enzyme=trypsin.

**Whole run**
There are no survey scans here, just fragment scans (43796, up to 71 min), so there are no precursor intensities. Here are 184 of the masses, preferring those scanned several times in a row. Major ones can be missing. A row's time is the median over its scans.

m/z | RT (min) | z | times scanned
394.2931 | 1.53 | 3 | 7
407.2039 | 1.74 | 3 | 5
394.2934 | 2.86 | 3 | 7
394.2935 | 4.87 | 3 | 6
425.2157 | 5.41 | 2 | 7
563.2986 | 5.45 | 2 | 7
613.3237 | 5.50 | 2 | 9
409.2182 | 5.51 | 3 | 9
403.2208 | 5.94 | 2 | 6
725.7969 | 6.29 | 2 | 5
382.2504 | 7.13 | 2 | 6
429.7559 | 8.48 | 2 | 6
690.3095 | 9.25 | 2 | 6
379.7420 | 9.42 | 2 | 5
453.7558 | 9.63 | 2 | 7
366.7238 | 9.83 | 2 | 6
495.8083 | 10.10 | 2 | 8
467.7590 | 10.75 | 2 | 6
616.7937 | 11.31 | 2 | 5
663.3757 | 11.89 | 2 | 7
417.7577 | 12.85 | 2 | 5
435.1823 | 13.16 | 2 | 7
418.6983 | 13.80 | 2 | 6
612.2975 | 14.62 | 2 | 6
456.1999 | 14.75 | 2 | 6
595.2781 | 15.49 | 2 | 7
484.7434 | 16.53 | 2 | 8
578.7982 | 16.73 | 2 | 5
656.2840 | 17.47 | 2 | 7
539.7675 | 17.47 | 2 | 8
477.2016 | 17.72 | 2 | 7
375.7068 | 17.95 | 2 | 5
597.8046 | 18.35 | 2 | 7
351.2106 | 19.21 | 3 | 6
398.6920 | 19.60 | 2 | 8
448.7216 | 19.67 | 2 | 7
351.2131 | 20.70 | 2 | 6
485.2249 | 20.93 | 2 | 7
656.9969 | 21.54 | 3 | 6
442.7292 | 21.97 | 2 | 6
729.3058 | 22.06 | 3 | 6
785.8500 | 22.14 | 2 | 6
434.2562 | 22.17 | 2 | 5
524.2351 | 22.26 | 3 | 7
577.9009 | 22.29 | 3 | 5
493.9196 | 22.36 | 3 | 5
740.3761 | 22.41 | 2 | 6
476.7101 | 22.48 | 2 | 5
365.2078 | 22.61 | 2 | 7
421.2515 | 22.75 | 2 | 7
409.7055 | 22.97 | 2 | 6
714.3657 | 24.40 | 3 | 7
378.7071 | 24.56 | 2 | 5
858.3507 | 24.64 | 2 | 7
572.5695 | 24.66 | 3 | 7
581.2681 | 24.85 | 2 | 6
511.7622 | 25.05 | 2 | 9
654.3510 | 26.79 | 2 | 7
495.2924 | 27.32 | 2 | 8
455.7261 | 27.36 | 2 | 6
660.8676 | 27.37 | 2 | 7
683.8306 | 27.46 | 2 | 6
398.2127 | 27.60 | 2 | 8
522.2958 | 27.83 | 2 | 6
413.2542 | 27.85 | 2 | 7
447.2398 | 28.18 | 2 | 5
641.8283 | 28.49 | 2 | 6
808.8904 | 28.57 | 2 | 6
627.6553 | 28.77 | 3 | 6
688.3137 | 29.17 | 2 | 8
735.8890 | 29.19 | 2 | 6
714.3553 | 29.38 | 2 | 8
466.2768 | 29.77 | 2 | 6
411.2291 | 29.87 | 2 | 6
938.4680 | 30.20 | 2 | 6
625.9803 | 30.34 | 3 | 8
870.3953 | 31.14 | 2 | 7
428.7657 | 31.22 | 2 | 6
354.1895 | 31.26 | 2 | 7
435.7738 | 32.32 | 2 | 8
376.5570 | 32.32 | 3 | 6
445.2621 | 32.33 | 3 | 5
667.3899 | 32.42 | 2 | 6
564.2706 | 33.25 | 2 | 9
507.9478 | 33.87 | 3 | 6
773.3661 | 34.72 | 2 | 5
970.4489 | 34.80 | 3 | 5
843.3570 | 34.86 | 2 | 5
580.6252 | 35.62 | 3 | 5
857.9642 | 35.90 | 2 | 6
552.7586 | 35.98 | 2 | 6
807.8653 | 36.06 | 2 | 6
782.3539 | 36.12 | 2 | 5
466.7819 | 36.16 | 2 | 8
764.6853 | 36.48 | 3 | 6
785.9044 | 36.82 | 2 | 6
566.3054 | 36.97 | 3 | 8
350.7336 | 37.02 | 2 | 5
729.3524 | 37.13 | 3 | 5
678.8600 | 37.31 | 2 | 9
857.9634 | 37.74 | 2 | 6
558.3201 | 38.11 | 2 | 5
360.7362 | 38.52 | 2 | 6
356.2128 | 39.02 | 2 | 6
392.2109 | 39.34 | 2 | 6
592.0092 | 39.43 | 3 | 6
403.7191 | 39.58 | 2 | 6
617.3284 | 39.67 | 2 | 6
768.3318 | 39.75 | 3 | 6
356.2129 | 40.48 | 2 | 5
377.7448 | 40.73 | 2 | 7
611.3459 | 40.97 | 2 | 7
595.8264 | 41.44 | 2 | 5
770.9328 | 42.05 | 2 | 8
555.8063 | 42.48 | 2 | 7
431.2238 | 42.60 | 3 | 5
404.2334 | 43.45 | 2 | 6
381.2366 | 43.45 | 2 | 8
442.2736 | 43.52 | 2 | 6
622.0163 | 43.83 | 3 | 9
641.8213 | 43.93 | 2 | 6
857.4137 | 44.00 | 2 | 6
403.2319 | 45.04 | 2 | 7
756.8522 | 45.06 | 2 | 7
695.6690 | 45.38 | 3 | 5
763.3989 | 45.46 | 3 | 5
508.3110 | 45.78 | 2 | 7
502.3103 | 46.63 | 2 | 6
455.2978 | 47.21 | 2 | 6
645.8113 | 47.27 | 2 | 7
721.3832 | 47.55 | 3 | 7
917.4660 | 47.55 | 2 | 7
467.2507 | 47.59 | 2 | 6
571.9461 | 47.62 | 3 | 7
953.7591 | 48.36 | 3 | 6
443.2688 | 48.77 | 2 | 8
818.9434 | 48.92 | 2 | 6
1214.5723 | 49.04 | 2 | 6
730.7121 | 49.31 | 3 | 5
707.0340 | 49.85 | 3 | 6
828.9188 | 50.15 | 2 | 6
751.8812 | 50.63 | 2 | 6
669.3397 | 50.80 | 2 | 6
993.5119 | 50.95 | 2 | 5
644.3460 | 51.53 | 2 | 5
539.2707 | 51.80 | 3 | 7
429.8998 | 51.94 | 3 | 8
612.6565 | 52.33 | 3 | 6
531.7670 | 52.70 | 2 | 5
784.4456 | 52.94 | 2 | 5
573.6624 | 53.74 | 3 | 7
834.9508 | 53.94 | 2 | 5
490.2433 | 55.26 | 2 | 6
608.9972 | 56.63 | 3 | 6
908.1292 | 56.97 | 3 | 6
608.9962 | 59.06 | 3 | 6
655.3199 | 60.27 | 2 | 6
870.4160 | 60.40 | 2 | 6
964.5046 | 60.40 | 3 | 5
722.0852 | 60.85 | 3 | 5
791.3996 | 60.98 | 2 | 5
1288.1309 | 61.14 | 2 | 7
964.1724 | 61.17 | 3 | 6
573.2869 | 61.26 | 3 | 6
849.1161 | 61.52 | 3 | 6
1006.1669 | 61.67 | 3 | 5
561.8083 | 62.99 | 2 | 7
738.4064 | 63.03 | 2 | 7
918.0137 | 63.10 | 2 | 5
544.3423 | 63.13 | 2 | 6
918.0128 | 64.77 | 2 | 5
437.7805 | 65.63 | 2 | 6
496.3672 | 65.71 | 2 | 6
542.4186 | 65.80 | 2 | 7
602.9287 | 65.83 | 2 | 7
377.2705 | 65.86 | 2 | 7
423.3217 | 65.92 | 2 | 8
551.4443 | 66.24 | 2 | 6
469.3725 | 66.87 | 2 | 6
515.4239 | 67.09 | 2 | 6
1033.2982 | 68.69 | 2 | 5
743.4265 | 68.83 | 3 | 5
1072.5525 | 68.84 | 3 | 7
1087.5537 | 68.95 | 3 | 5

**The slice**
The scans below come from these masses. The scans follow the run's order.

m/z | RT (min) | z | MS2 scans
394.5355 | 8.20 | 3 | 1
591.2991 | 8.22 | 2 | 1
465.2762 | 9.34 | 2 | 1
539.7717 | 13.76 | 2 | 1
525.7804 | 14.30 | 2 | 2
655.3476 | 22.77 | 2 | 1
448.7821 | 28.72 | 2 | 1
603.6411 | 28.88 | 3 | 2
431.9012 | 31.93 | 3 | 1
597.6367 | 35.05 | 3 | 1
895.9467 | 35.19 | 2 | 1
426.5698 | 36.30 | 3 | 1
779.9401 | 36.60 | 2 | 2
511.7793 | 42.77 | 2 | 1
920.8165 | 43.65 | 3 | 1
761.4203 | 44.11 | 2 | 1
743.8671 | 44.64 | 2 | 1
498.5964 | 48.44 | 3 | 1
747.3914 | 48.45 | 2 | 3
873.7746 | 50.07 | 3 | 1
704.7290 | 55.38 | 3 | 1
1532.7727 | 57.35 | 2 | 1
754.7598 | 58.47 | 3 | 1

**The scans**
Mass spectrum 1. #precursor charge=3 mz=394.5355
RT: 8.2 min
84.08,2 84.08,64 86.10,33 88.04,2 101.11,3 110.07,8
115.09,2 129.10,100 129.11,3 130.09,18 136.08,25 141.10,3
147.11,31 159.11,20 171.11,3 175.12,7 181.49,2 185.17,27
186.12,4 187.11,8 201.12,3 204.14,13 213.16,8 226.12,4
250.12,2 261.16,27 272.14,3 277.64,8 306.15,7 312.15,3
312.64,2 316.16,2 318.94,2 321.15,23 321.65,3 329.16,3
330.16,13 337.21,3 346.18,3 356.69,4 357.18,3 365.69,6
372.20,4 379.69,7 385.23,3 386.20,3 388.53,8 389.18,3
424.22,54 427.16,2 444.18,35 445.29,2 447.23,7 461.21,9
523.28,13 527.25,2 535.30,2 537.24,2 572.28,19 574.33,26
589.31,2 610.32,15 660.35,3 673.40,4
Shortlist: {"RDGDKSVYGGK": "99%"}
Marked peaks: Imm-K-NH3 (84.08), Imm-D (88.04), Imm-K (101.11), y1-H2O (129.10), a1 (129.11), y1-NH3 (130.09), Imm-Y (136.08), y1 (147.11), y2-H2O (186.12), y2-NH3 (187.11), y2 (204.14), y3 (261.16), b2 (272.14), b5-H2O++ (277.64), b6-H2O++ (321.15), b3 (329.16), b6++ (330.16), b7++ (379.69), precursor-H2O+++ (388.53), y4 (424.22), b4-NH3 (427.16), b4 (444.18), y9-NH3++ (447.23), y5 (523.28), b5 (572.28), y6 (610.32)

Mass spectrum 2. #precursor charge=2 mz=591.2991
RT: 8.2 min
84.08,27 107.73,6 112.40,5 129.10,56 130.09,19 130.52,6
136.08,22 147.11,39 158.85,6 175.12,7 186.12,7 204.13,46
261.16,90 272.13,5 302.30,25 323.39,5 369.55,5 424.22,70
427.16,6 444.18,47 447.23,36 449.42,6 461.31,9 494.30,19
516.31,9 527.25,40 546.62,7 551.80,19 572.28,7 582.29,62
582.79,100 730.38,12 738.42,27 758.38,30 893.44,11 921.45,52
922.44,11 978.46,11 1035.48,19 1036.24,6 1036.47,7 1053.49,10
The same neutral mass as scan 1, in a different charge state and at about the same time. Recurring here: that scan's b2, b4, b5, y1, y2, y3 and y4.
Shortlist: {"RDGDKSVYGGK": "99%"}
Marked peaks: Imm-K-NH3 (84.08), y1-H2O (129.10), y1-NH3 (130.09), Imm-Y (136.08), y1 (147.11), y2-H2O (186.12), y2 (204.13), y3 (261.16), b2 (272.13), y4 (424.22), b4-NH3 (427.16), b4 (444.18), y9-NH3++ (447.23), b5 (572.28), precursor-H2O++ (582.29), precursor-NH3++ (582.79), a7 (730.38), y7 (738.42), b7 (758.38), y9-NH3 (893.44), b8 (921.45), b9 (978.46), b10 (1035.48)

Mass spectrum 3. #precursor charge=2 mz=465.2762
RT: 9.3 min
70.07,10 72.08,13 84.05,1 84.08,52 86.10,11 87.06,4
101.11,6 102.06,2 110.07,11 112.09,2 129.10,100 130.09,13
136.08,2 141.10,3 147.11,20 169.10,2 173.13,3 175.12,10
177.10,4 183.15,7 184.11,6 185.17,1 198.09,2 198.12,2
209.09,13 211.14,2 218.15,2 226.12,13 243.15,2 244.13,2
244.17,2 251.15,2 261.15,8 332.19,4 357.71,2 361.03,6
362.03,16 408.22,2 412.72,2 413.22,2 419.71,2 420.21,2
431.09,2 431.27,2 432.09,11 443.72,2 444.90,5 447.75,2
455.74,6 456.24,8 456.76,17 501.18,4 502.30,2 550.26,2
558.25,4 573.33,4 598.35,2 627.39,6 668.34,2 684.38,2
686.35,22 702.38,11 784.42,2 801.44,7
Shortlist: {"KVEAAVANK": "99%"}
Marked peaks: Imm-V (72.08), Imm-E-H2O (84.05), Imm-K-NH3 (84.08), Imm-N (87.06), a1 (101.11), Imm-E (102.06), y1-H2O (129.10), y1-NH3 (130.09), y1 (147.11), b2-NH3 (211.14), y2-H2O (243.15), y2-NH3 (244.13), y2 (261.15), y3 (332.19), y4 (431.27), precursor-NH3++ (456.76), y5 (502.30), y6 (573.33), b6 (598.35), y7-H2O (684.38), y7 (702.38), y8-NH3 (784.42), y8 (801.44)

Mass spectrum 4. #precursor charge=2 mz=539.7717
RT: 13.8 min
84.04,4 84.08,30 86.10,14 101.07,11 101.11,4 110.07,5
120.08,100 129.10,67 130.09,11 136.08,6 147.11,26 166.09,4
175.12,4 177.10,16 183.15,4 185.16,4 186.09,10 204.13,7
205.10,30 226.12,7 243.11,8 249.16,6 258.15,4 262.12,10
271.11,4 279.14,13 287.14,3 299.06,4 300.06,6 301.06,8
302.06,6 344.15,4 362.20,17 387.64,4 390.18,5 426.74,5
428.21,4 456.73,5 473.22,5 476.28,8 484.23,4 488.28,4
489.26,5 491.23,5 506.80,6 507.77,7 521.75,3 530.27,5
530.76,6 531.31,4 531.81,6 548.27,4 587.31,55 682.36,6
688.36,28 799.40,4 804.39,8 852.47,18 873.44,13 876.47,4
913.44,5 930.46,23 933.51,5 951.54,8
Shortlist: {"FGGQTPQSQK picked at isotope +1": "99%"}
Marked peaks: Imm-Q-NH3 (84.04), Imm-K-NH3 (84.08), Imm-Q (101.07), Imm-K (101.11), Imm-F (120.08), y1-H2O (129.10), y1-NH3 (130.09), y1 (147.11), a2 (177.10), int(GQ) (186.09), b2 (205.10), int(PQ) (226.12), int(GGQ) (243.11), y2-NH3 (258.15), b3 (262.12), int(GQT) (287.14), int(QSQ) (344.15), y3 (362.20), b4 (390.18), y9-H2O++ (456.73), b5 (491.23), precursor-H2O++ (530.27), y5 (587.31), y6 (688.36), y7-NH3 (799.40), y8 (873.44), y9-NH3 (913.44), y9 (930.46)

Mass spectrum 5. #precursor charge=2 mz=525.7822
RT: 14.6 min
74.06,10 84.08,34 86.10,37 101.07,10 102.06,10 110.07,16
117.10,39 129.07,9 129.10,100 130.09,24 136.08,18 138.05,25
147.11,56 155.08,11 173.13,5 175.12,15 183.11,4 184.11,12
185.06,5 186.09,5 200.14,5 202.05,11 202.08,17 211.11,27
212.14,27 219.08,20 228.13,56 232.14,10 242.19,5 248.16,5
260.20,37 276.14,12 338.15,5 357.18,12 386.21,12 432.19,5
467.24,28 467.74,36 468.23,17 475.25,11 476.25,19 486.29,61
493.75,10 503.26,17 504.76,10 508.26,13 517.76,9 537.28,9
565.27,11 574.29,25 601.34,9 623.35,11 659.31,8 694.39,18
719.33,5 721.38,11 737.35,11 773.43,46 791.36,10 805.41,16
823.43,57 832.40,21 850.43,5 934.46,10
Shortlist: no confident match

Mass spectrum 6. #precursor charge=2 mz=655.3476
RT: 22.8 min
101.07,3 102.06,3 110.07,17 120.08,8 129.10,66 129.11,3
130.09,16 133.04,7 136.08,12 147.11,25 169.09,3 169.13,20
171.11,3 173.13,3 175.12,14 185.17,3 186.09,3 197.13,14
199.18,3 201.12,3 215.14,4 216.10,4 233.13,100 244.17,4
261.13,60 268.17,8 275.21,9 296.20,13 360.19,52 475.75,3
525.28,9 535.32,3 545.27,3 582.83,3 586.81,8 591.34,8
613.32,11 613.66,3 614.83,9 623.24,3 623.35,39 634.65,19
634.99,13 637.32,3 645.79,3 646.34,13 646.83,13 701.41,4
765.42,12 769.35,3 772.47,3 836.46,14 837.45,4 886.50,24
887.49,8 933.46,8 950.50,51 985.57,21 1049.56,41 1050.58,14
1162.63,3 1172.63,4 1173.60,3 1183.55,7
Shortlist: {"M[Oxidation]LVNATEM[Oxidation]LKK": "99%"}
Marked peaks: Imm-E (102.06), y1-H2O (129.10), y1-NH3 (130.09), y1 (147.11), int(NA) (186.09), b2-CH4SO (197.13), a2 (233.13), b2 (261.13), y2 (275.21), b3-CH4SO (296.20), b3 (360.19), y8++ (475.75), y9++ (525.28), y4 (535.32), b5 (545.27), precursor-CH4SO++ (623.35), precursor-H2O++ (646.34), precursor-NH3++ (646.83), y6 (765.42), y7 (836.46), y8-CH4SO (886.50), y8-NH3 (933.46), y8 (950.50), y9-CH4SO (985.57), y9 (1049.56)

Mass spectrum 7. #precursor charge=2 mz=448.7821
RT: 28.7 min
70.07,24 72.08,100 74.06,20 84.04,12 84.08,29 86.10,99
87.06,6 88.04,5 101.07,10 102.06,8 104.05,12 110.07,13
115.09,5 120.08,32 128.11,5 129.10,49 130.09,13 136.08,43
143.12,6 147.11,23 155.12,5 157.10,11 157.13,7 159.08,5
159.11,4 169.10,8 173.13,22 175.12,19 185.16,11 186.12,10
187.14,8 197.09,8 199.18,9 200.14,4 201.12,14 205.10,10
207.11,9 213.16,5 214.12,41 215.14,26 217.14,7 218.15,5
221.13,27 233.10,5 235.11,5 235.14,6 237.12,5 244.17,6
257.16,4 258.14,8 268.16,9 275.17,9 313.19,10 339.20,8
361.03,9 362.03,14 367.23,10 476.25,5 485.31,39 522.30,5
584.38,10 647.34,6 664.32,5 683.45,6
Shortlist: {"VNVVPIQK": "99%"}
Marked peaks: Imm-P (70.07), Imm-V (72.08), Imm-Q-NH3 (84.04), Imm-K-NH3 (84.08), Imm-L/I (86.10), Imm-N (87.06), Imm-Q (101.07), y1-H2O (129.10), y1-NH3 (130.09), y1 (147.11), a2 (186.12), b2-NH3 (197.09), b2 (214.12), y2-H2O (257.16), y2-NH3 (258.14), y2 (275.17), b3 (313.19), int(PIQ) (339.20), y4 (485.31), y5 (584.38), y6 (683.45)

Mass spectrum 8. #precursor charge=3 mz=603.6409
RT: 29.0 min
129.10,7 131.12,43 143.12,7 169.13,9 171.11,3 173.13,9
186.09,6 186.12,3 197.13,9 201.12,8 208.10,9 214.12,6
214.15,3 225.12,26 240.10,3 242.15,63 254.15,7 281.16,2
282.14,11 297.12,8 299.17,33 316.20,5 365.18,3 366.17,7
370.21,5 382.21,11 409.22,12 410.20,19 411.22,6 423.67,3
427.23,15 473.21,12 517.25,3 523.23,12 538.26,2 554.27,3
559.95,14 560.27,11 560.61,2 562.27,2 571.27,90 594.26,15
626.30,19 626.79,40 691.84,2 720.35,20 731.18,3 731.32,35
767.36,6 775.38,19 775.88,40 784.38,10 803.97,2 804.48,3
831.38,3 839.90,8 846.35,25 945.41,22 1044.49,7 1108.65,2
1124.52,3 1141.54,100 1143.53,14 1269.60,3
Shortlist: {"LQQGLQPVVDHATC[Carbamidomethyl]SR": "99%"}
Marked peaks: int(GL-CO) (143.12), int(PV-CO) (169.13), int(GL) (171.11), int(QG) (186.09), int(PV) (197.13), a2 (214.15), b2-NH3 (225.12), b2 (242.15), int(QGL) (299.17), y6++ (366.17), b3 (370.21), b4-H2O (409.22), b4-NH3 (410.20), int(PVVD) (411.22), y7++ (423.67), b4 (427.23), y8++ (473.21), y4 (523.23), y10-H2O++ (562.27), y10++ (571.27), y5 (594.26), y11-H2O++ (626.30), y11-NH3++ (626.79), y12++ (691.84), y13++ (720.35), y6 (731.32), y14-H2O++ (775.38), y14-NH3++ (775.88), y14++ (784.38), y15-NH3++ (839.90), y7 (846.35), y8 (945.41), y9 (1044.49), y10-NH3 (1124.52), y10 (1141.54), y11 (1269.60)

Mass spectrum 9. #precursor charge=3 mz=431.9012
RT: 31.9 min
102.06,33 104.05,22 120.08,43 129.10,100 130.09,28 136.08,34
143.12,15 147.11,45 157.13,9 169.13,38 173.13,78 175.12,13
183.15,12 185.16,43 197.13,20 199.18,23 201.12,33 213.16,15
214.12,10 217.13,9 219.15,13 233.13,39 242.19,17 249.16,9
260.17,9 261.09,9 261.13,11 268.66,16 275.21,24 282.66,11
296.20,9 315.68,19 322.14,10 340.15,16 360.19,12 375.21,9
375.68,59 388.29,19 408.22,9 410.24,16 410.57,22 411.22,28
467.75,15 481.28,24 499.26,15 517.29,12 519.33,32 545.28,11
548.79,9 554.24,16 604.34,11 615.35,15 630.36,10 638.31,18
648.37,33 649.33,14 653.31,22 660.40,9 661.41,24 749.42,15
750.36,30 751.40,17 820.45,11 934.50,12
Compared with scan 6, this peptide measures about 16.00 Da lighter. Shared peaks include that scan's b2, b3, b5, y1 and y2. Shifted by that mass, divided by the ion's charge: scan 6's y4 to 519.33, y6 to 749.42, y7 to 820.45, y8 to 934.50, y8++ to 467.75.
Shortlist: {"M[Oxidation]LVNATEMLKK": "99%"}
Marked peaks: Imm-E (102.06), Imm-M (104.05), y1-H2O (129.10), y1-NH3 (130.09), y1 (147.11), b2-CH4SO (197.13), a2 (233.13), y4++ (260.17), b2 (261.13), y2 (275.21), b3-CH4SO (296.20), y5-H2O++ (315.68), b3 (360.19), y6++ (375.21), y3 (388.29), b4-CH4SO (410.24), precursor-CH4SO+++ (410.57), y8++ (467.75), b5-CH4SO (481.28), y9++ (517.29), y4 (519.33), b5 (545.28), y5-H2O (630.36), y5 (648.37), y6 (749.42), y7 (820.45), y8 (934.50)

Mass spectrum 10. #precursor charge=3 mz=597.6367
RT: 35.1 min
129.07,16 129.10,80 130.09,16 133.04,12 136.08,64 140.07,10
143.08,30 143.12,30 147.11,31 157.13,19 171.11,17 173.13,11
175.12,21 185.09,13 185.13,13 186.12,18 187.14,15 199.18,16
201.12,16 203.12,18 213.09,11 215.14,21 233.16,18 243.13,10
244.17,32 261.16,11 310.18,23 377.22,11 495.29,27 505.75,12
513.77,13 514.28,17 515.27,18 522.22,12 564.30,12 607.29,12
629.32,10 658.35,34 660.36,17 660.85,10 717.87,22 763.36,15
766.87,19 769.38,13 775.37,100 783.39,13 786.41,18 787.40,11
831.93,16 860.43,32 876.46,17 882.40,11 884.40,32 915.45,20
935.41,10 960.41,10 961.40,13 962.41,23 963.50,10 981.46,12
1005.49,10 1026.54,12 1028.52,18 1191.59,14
Shortlist: {"AGIDDKYLEQYGKYK": "99%"}
Marked peaks: b2 (129.07), y1-H2O (129.10), y1-NH3 (130.09), Imm-Y (136.08), int(GI-CO) (143.12), y1 (147.11), int(GI) (171.11), int(GK) (186.12), int(LE-CO) (215.14), int(LE) (243.13), y2 (310.18), y4 (495.29), int(DDKY) (522.22), y5 (658.35), y10++ (660.36), y11++ (717.87), b7 (763.36), y12-NH3++ (766.87), y6-NH3 (769.38), y12++ (775.37), y6 (786.41), y13++ (831.93), y14++ (860.43), b8 (876.46), y7 (915.45), b9 (1005.49), y8 (1028.52), y9 (1191.59)

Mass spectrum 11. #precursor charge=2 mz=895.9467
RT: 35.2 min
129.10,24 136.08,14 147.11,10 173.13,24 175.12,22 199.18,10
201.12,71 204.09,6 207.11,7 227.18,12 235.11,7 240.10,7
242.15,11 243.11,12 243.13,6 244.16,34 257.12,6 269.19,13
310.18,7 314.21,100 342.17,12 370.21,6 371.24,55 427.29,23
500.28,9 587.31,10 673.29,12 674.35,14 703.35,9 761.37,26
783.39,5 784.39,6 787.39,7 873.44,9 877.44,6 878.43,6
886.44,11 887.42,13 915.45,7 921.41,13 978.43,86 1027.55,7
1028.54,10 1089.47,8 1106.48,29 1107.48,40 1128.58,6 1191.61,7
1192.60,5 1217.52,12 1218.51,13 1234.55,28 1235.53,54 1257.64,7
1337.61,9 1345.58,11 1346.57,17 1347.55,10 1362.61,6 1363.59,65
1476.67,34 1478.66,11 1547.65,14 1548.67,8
Same neutral mass as scan 10, in a different charge state and at about the same time. Shared peaks include that scan's y1, y2, y8 and y9.
Shortlist: {"AGIDDKYLEQYGKYK": "90%"}
Marked peaks: y1-H2O (129.10), Imm-Y (136.08), y1 (147.11), b3 (242.15), y2 (310.18), y8 (1028.54), y9 (1191.61)

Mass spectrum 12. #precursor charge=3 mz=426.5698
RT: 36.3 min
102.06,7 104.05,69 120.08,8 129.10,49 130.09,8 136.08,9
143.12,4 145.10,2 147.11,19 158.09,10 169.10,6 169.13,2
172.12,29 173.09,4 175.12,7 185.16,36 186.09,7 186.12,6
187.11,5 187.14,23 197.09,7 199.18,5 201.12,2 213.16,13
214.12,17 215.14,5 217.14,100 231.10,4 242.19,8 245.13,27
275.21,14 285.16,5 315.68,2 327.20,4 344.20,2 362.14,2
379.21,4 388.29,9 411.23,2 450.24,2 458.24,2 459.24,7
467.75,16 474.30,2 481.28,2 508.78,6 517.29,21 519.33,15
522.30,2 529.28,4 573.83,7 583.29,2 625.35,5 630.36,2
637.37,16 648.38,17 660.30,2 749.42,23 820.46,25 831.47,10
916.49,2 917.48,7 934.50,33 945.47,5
Against scan 9, the neutral mass is about 15.99 Da lighter. Recurring here: scan 9's y3, y4, y5, y6, y7, y8, y8++ and y9++. Shifted by that mass: scan 9's b2 to 245.13, b3 to 344.20, b5 to 529.28.
Shortlist: {"MLVNATEMLKK": "99%"}
Marked peaks: Imm-E (102.06), Imm-M (104.05), y1-H2O (129.10), y1-NH3 (130.09), int(AT-CO) (145.10), y1 (147.11), int(NA-CO) (158.09), int(AT) (173.09), int(LV-CO) (185.16), int(NA) (186.09), int(VN-CO) (186.12), int(LV) (213.16), int(VN) (214.12), a2 (217.14), int(TE) (231.10), int(LK) (242.19), b2 (245.13), y2 (275.21), int(VNA) (285.16), y5-H2O++ (315.68), int(LVN) (327.20), b3 (344.20), int(TEM) (362.14), y3 (388.29), b4 (458.24), y8-NH3++ (459.24), y8++ (467.75), y9-NH3++ (508.78), y9++ (517.29), y4 (519.33), b5 (529.28), y10++ (573.83), y5-H2O (630.36), y5 (648.38), y6 (749.42), y7 (820.46), y8-H2O (916.49), y8-NH3 (917.48), y8 (934.50)

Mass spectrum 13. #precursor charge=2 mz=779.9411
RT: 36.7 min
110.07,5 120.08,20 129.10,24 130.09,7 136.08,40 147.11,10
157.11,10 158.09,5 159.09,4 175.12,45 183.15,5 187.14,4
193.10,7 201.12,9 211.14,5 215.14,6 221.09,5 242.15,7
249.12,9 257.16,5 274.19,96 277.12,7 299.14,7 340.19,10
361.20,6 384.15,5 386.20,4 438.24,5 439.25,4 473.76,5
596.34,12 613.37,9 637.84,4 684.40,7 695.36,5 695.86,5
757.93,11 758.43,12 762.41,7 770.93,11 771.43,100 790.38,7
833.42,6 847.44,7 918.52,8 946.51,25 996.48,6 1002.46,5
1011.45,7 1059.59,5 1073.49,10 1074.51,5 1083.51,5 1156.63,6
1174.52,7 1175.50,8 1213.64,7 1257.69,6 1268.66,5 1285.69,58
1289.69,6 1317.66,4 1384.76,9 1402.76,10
Shortlist: {"RIGGATYQVPIEVR": "99%"}
Marked peaks: Imm-Y (136.08), y1-H2O (157.11), y1-NH3 (158.09), y1 (175.12), int(PI-CO) (183.15), int(PI) (211.14), y2-NH3 (257.16), y2 (274.19), int(PIE) (340.19), y3-NH3 (386.20), b9++ (473.76), y5-NH3 (596.34), y5 (613.37), precursor-H2O++ (770.93), precursor-NH3++ (771.43), b8 (847.44), b9 (946.51), b11 (1156.63), a12 (1257.69), b12-NH3 (1268.66), b12 (1285.69), y12 (1289.69), b13 (1384.76), y13 (1402.76)

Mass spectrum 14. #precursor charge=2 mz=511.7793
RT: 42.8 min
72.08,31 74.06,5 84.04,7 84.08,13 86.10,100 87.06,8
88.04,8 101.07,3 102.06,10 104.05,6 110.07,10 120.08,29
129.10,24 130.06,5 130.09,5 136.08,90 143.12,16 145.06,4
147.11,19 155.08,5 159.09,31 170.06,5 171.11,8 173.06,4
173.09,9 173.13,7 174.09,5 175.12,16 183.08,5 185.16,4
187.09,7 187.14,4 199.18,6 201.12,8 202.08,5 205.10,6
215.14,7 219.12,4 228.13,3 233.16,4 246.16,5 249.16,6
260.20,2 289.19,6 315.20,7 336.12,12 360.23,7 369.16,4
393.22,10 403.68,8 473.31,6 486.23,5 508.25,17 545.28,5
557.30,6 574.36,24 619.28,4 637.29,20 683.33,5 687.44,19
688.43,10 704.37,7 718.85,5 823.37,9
Shortlist: {"DGYLTLAAAK": "99%"}
Marked peaks: Imm-T (74.06), Imm-K-NH3 (84.08), Imm-L/I (86.10), a1 (88.04), y1-H2O (129.10), y1-NH3 (130.09), Imm-Y (136.08), a2 (145.06), y1 (147.11), b2 (173.06), int(LT-CO) (187.14), y2-NH3 (201.12), int(LT) (215.14), y3 (289.19), b3 (336.12), y4 (360.23), y5 (473.31), y6 (574.36), y7 (687.44)

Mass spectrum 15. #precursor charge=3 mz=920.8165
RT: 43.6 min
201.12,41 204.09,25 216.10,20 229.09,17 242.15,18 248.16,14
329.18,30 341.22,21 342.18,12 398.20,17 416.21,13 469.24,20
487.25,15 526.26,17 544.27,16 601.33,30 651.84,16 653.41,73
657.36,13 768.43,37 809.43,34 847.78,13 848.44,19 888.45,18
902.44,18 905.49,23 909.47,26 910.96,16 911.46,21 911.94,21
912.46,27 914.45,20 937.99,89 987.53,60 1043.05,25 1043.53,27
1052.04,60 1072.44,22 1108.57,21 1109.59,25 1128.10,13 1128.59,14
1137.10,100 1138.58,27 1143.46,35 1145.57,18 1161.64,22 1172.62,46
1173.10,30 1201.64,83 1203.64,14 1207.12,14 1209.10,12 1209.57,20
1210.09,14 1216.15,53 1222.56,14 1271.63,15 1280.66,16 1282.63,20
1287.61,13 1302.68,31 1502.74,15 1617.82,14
Shortlist: {"SLQSAGLEVGSITDVTPQAHN[Deamidated]GVRPPK picked at isotope +1": "90%"}
Marked peaks: b2 (201.12), int(QS) (216.10), int(LQ) (242.15), b3 (329.18), y3 (341.22), b4-H2O (398.20), b4 (416.21), b5-H2O (469.24), b5 (487.25), b6-H2O (526.26), b6 (544.27), y11++ (601.33), y12++ (651.84), y6 (653.41), b7 (657.36), y7 (768.43), y15++ (809.43), y8 (905.49), y17++ (909.47), y18++ (937.99), y19++ (987.53), y20-H2O++ (1043.05), y20-NH3++ (1043.53), y20++ (1052.04), y21++ (1108.57), y22-H2O++ (1128.10), y22-NH3++ (1128.59), y22++ (1137.10), y23++ (1172.62), y11 (1201.64), y24-H2O++ (1207.12), b24++ (1210.09), y24++ (1216.15), y25-NH3++ (1271.63), y12 (1302.68), y15 (1617.82)

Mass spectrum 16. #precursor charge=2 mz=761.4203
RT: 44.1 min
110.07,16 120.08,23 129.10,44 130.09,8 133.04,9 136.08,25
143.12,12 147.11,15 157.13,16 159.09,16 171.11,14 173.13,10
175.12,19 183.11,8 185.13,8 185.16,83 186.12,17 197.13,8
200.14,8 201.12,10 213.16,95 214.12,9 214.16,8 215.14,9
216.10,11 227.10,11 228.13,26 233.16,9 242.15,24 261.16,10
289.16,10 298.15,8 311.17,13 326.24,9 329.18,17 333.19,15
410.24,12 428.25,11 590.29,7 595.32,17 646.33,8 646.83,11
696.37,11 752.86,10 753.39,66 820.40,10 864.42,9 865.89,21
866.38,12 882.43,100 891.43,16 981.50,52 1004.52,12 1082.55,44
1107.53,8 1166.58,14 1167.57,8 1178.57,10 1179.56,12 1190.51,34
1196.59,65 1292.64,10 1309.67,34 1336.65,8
Shortlist: {"LVINTVEGTYVSRA": "99%"}
Marked peaks: Imm-Y (136.08), int(TV-CO) (173.13), int(TV-H2O) (183.11), a2 (185.16), int(IN-CO) (200.14), int(TV) (201.12), b2 (213.16), int(NT) (216.10), int(IN) (228.13), int(INT-H2O) (311.17), b3 (326.24), int(INT) (329.18), y3 (333.19), int(VINT) (428.25), y5 (595.32), y12-H2O++ (646.33), y12-NH3++ (646.83), y6 (696.37), y7 (753.39), y8-H2O (864.42), y8 (882.43), y9 (981.50), y10 (1082.55), y11-H2O (1178.57), y11-NH3 (1179.56), y11 (1196.59), y12-NH3 (1292.64), y12 (1309.67)

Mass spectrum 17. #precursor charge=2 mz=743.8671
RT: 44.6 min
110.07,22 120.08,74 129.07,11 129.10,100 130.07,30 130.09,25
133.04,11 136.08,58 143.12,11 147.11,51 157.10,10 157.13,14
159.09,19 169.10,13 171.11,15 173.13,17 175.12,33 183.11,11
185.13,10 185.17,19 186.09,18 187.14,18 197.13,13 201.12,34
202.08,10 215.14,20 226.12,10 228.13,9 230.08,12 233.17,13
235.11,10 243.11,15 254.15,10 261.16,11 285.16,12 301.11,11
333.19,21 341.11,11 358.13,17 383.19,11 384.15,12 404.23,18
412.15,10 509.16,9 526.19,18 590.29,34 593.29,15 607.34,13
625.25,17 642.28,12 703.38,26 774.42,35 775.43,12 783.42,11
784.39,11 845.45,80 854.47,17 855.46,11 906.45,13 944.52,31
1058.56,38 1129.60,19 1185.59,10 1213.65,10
Shortlist: {"AGNDANVAALGEAWK": "99%"}
Marked peaks: b2 (129.07), y1-H2O (129.10), y1-NH3 (130.09), y1 (147.11), Imm-W (159.09), b3 (243.11), int(ANV) (285.16), int(NDA) (301.11), y2 (333.19), b4-NH3 (341.11), b4 (358.13), y3 (404.23), b5-NH3 (412.15), b6-NH3 (526.19), y5 (590.29), b7-NH3 (625.25), b7 (642.28), y6 (703.38), y7 (774.42), y8 (845.45), y9 (944.52), y10 (1058.56), y11 (1129.60)

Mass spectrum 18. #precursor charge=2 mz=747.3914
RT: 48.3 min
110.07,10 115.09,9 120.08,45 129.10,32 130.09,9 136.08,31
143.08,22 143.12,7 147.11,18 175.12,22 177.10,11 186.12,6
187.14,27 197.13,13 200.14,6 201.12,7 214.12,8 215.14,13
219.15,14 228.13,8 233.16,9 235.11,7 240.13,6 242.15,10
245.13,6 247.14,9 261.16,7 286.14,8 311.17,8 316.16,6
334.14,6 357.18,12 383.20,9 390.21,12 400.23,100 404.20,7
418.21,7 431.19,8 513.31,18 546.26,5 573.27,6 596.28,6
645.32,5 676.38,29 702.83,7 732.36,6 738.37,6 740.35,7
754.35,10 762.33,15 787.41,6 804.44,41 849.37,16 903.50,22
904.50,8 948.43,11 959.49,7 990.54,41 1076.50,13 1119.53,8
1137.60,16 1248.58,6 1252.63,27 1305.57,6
Shortlist: {"AAVDFSVQYIPQR": "99%"}
Marked peaks: a2 (115.09), Imm-F (120.08), Imm-Y (136.08), b2 (143.08), y1 (175.12), int(VQ-CO) (200.14), int(VQ) (228.13), int(FS) (235.11), b3 (242.15), int(AVD) (286.14), b4 (357.18), y3-NH3 (383.20), y3 (400.23), y4 (513.31), b6-H2O (573.27), y5 (676.38), y6-NH3 (787.41), y6 (804.44), y7 (903.50), y8 (990.54), y9 (1137.60), y10 (1252.63)

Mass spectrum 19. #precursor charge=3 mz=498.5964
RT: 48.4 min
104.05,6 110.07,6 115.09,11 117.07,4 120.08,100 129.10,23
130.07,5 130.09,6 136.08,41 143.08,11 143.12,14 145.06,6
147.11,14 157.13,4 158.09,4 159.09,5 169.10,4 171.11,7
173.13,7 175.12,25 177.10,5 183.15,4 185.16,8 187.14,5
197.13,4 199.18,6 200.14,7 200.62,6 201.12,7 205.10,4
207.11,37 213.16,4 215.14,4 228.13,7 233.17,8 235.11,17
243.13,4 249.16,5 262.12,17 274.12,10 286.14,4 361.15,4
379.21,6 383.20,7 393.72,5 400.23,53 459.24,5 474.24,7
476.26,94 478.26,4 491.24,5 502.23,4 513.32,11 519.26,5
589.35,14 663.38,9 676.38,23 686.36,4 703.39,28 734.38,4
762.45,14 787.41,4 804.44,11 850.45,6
The same neutral mass as scan 18, in a different charge state and at about the same time. The peaks in common include scan 18's b2, y1, y3, y4, y5 and y6.
Shortlist: {"AAVDFSVQYIPQR": "99%"}
Marked peaks: a2 (115.09), Imm-F (120.08), Imm-Y (136.08), b2 (143.08), y1-NH3 (158.09), y1 (175.12), y3++ (200.62), y3-NH3 (383.20), y3 (400.23), y4 (513.32), y5 (676.38), y6-NH3 (787.41), y6 (804.44)

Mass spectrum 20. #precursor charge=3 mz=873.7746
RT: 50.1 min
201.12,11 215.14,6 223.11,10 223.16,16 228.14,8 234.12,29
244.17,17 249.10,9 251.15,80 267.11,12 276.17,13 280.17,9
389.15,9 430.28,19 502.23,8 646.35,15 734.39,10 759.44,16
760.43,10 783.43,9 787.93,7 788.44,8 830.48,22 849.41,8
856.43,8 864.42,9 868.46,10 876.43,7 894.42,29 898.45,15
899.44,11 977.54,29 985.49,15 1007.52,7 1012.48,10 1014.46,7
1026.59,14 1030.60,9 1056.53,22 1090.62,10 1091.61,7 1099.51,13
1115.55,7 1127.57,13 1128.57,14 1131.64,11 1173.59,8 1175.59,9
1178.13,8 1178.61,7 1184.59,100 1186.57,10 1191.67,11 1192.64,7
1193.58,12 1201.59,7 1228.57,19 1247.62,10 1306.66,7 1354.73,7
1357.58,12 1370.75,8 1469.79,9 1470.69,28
Shortlist: {"IHPGENVGC[Carbamidomethyl]GKDYTLFALTDGVVR picked at isotope +1": "90%"}
Marked peaks: int(TL) (215.14), a2 (223.16), b2 (251.15), y4 (430.28), b10-H2O++ (502.23), y6 (646.35), y7 (759.44), y8 (830.48), y16-NH3++ (899.44), y9 (977.54), y10 (1090.62), y21-NH3++ (1127.57), y22-H2O++ (1175.59), y22++ (1184.59), y11 (1191.67), y12 (1354.73), y13 (1469.79)

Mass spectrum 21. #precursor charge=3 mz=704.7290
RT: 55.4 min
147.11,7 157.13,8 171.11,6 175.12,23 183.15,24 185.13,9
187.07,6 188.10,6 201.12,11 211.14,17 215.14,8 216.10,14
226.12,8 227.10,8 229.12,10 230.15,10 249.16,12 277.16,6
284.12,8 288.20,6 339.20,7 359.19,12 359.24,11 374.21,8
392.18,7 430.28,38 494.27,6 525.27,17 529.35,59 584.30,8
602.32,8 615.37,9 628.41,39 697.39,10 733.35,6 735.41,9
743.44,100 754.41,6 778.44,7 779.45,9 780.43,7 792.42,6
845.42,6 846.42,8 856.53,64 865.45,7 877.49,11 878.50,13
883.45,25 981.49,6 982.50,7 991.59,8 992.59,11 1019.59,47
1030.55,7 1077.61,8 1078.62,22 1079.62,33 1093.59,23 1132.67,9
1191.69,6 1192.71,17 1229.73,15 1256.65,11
Shortlist: {"TKEPGALGEPLYLDVVAALR": "99%"}
Marked peaks: int(AL-CO) (157.13), int(LG) (171.11), y1 (175.12), int(PL-CO) (183.15), int(AL) (185.13), int(GE) (187.07), int(LD-CO) (201.12), int(PL) (211.14), int(PGA) (226.12), int(EP) (227.10), int(LD) (229.12), b2 (230.15), int(LY-CO) (249.16), int(LY) (277.16), int(EPG) (284.12), y2 (288.20), int(PGAL) (339.20), b3 (359.19), y3 (359.24), int(PLY) (374.21), int(YLD) (392.18), y4 (430.28), int(PGALGE) (525.27), y5 (529.35), b6 (584.30), int(PLYLD) (602.32), y11++ (615.37), y6 (628.41), b7 (697.39), y7 (743.44), b8 (754.41), b15++ (792.42), y8 (856.53), b9-H2O (865.45), y17++ (877.49), b9 (883.45), y9 (1019.59), b11 (1093.59), y10 (1132.67), y11 (1229.73), b12 (1256.65)

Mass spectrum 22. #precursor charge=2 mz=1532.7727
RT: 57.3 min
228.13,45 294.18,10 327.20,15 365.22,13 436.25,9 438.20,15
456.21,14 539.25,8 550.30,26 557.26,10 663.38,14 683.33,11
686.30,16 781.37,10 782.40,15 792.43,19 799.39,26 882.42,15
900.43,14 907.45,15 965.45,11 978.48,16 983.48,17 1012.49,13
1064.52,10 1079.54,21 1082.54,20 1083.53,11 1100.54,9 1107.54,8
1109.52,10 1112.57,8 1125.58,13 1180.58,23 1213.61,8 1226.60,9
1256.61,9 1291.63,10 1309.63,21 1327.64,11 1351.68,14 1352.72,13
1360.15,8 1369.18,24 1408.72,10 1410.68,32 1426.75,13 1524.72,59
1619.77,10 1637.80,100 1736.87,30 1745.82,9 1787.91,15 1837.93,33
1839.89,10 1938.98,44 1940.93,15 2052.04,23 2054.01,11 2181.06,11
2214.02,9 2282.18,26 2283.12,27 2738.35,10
Shortlist: {"VQVPDGSVTELTTVLNTETTADEINAAFK picked at isotope +1": "99%"}
Marked peaks: b2 (228.13), y2 (294.18), b3 (327.20), y3 (365.22), y4 (436.25), int(PDGSV) (456.21), y5 (550.30), int(PDGSVT) (557.26), y6 (663.38), b7 (683.33), b8 (782.40), y7 (792.43), y8 (907.45), y9 (978.48), b10 (1012.49), y10 (1079.54), y20-NH3++ (1082.54), b11 (1125.58), y11 (1180.58), y12-H2O (1291.63), y12 (1309.63), y26-H2O++ (1360.15), y26++ (1369.18), b14-H2O (1408.72), y13 (1410.68), b14 (1426.75), y14 (1524.72), y15-H2O (1619.77), y15 (1637.80), y16 (1736.87), y17 (1837.93), y18 (1938.98), y19 (2052.04), y20 (2181.06), y21 (2282.18)

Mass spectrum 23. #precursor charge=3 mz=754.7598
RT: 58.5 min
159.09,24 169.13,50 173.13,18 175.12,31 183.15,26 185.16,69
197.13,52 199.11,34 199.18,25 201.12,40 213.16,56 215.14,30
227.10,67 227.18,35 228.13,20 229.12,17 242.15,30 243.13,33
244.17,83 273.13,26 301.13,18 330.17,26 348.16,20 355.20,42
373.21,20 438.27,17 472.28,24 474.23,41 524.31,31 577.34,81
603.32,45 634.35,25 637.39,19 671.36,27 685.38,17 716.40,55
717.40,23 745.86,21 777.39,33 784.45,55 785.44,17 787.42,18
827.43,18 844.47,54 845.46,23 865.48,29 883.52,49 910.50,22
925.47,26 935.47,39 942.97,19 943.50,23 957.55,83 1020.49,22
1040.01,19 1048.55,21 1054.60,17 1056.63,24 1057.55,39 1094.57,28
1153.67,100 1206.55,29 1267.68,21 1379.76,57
Shortlist: {"VILESIEVPEPVIQLMVEPK": "99%"}
Marked peaks: int(VP-CO) (169.13), int(SI-CO) (173.13), a2 (185.16), int(VP) (197.13), int(PE-CO) (199.11), int(IL-CO) (199.18), int(SI) (201.12), b2 (213.16), int(LE-CO) (215.14), int(PE) (227.10), int(IL) (227.18), int(EV) (229.12), int(IQ) (242.15), int(LE) (243.13), y2 (244.17), int(LES) (330.17), y3-H2O (355.20), y3 (373.21), int(PVIQ) (438.27), y4 (472.28), b5-H2O (524.31), y10++ (577.34), y5 (603.32), b6-H2O (637.39), y6 (716.40), b7 (784.45), y7-NH3 (827.43), y7 (844.47), b8 (883.52), y8 (957.55), y9 (1056.63), y10 (1153.67), y12 (1379.76)

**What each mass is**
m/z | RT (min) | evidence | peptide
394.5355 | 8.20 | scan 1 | RDGDKSVYGGK
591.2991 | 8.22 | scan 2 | RDGDKSVYGGK
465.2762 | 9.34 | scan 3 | KVEAAVANK
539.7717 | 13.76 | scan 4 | FGGQTPQSQK picked at isotope +1
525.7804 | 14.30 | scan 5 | unassigned
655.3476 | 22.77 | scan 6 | M[Oxidation]LVNATEM[Oxidation]LKK
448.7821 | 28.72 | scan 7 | VNVVPIQK
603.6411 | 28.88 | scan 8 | LQQGLQPVVDHATC[Carbamidomethyl]SR
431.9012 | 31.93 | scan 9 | M[Oxidation]LVNATEMLKK
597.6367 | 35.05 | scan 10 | AGIDDKYLEQYGKYK
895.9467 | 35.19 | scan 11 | AGIDDKYLEQYGKYK
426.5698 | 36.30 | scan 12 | MLVNATEMLKK
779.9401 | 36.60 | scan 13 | RIGGATYQVPIEVR
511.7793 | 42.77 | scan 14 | DGYLTLAAAK
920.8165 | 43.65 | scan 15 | SLQSAGLEVGSITDVTPQAHN[Deamidated]GVRPPK picked at isotope +1
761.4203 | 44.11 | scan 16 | LVINTVEGTYVSRA
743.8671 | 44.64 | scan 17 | AGNDANVAALGEAWK
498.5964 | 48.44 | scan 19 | AAVDFSVQYIPQR
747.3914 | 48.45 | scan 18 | AAVDFSVQYIPQR
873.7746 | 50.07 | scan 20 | IHPGENVGC[Carbamidomethyl]GKDYTLFALTDGVVR picked at isotope +1
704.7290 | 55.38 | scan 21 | TKEPGALGEPLYLDVVAALR
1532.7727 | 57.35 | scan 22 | VQVPDGSVTELTTVLNTETTADEINAAFK picked at isotope +1
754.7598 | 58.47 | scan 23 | VILESIEVPEPVIQLMVEPK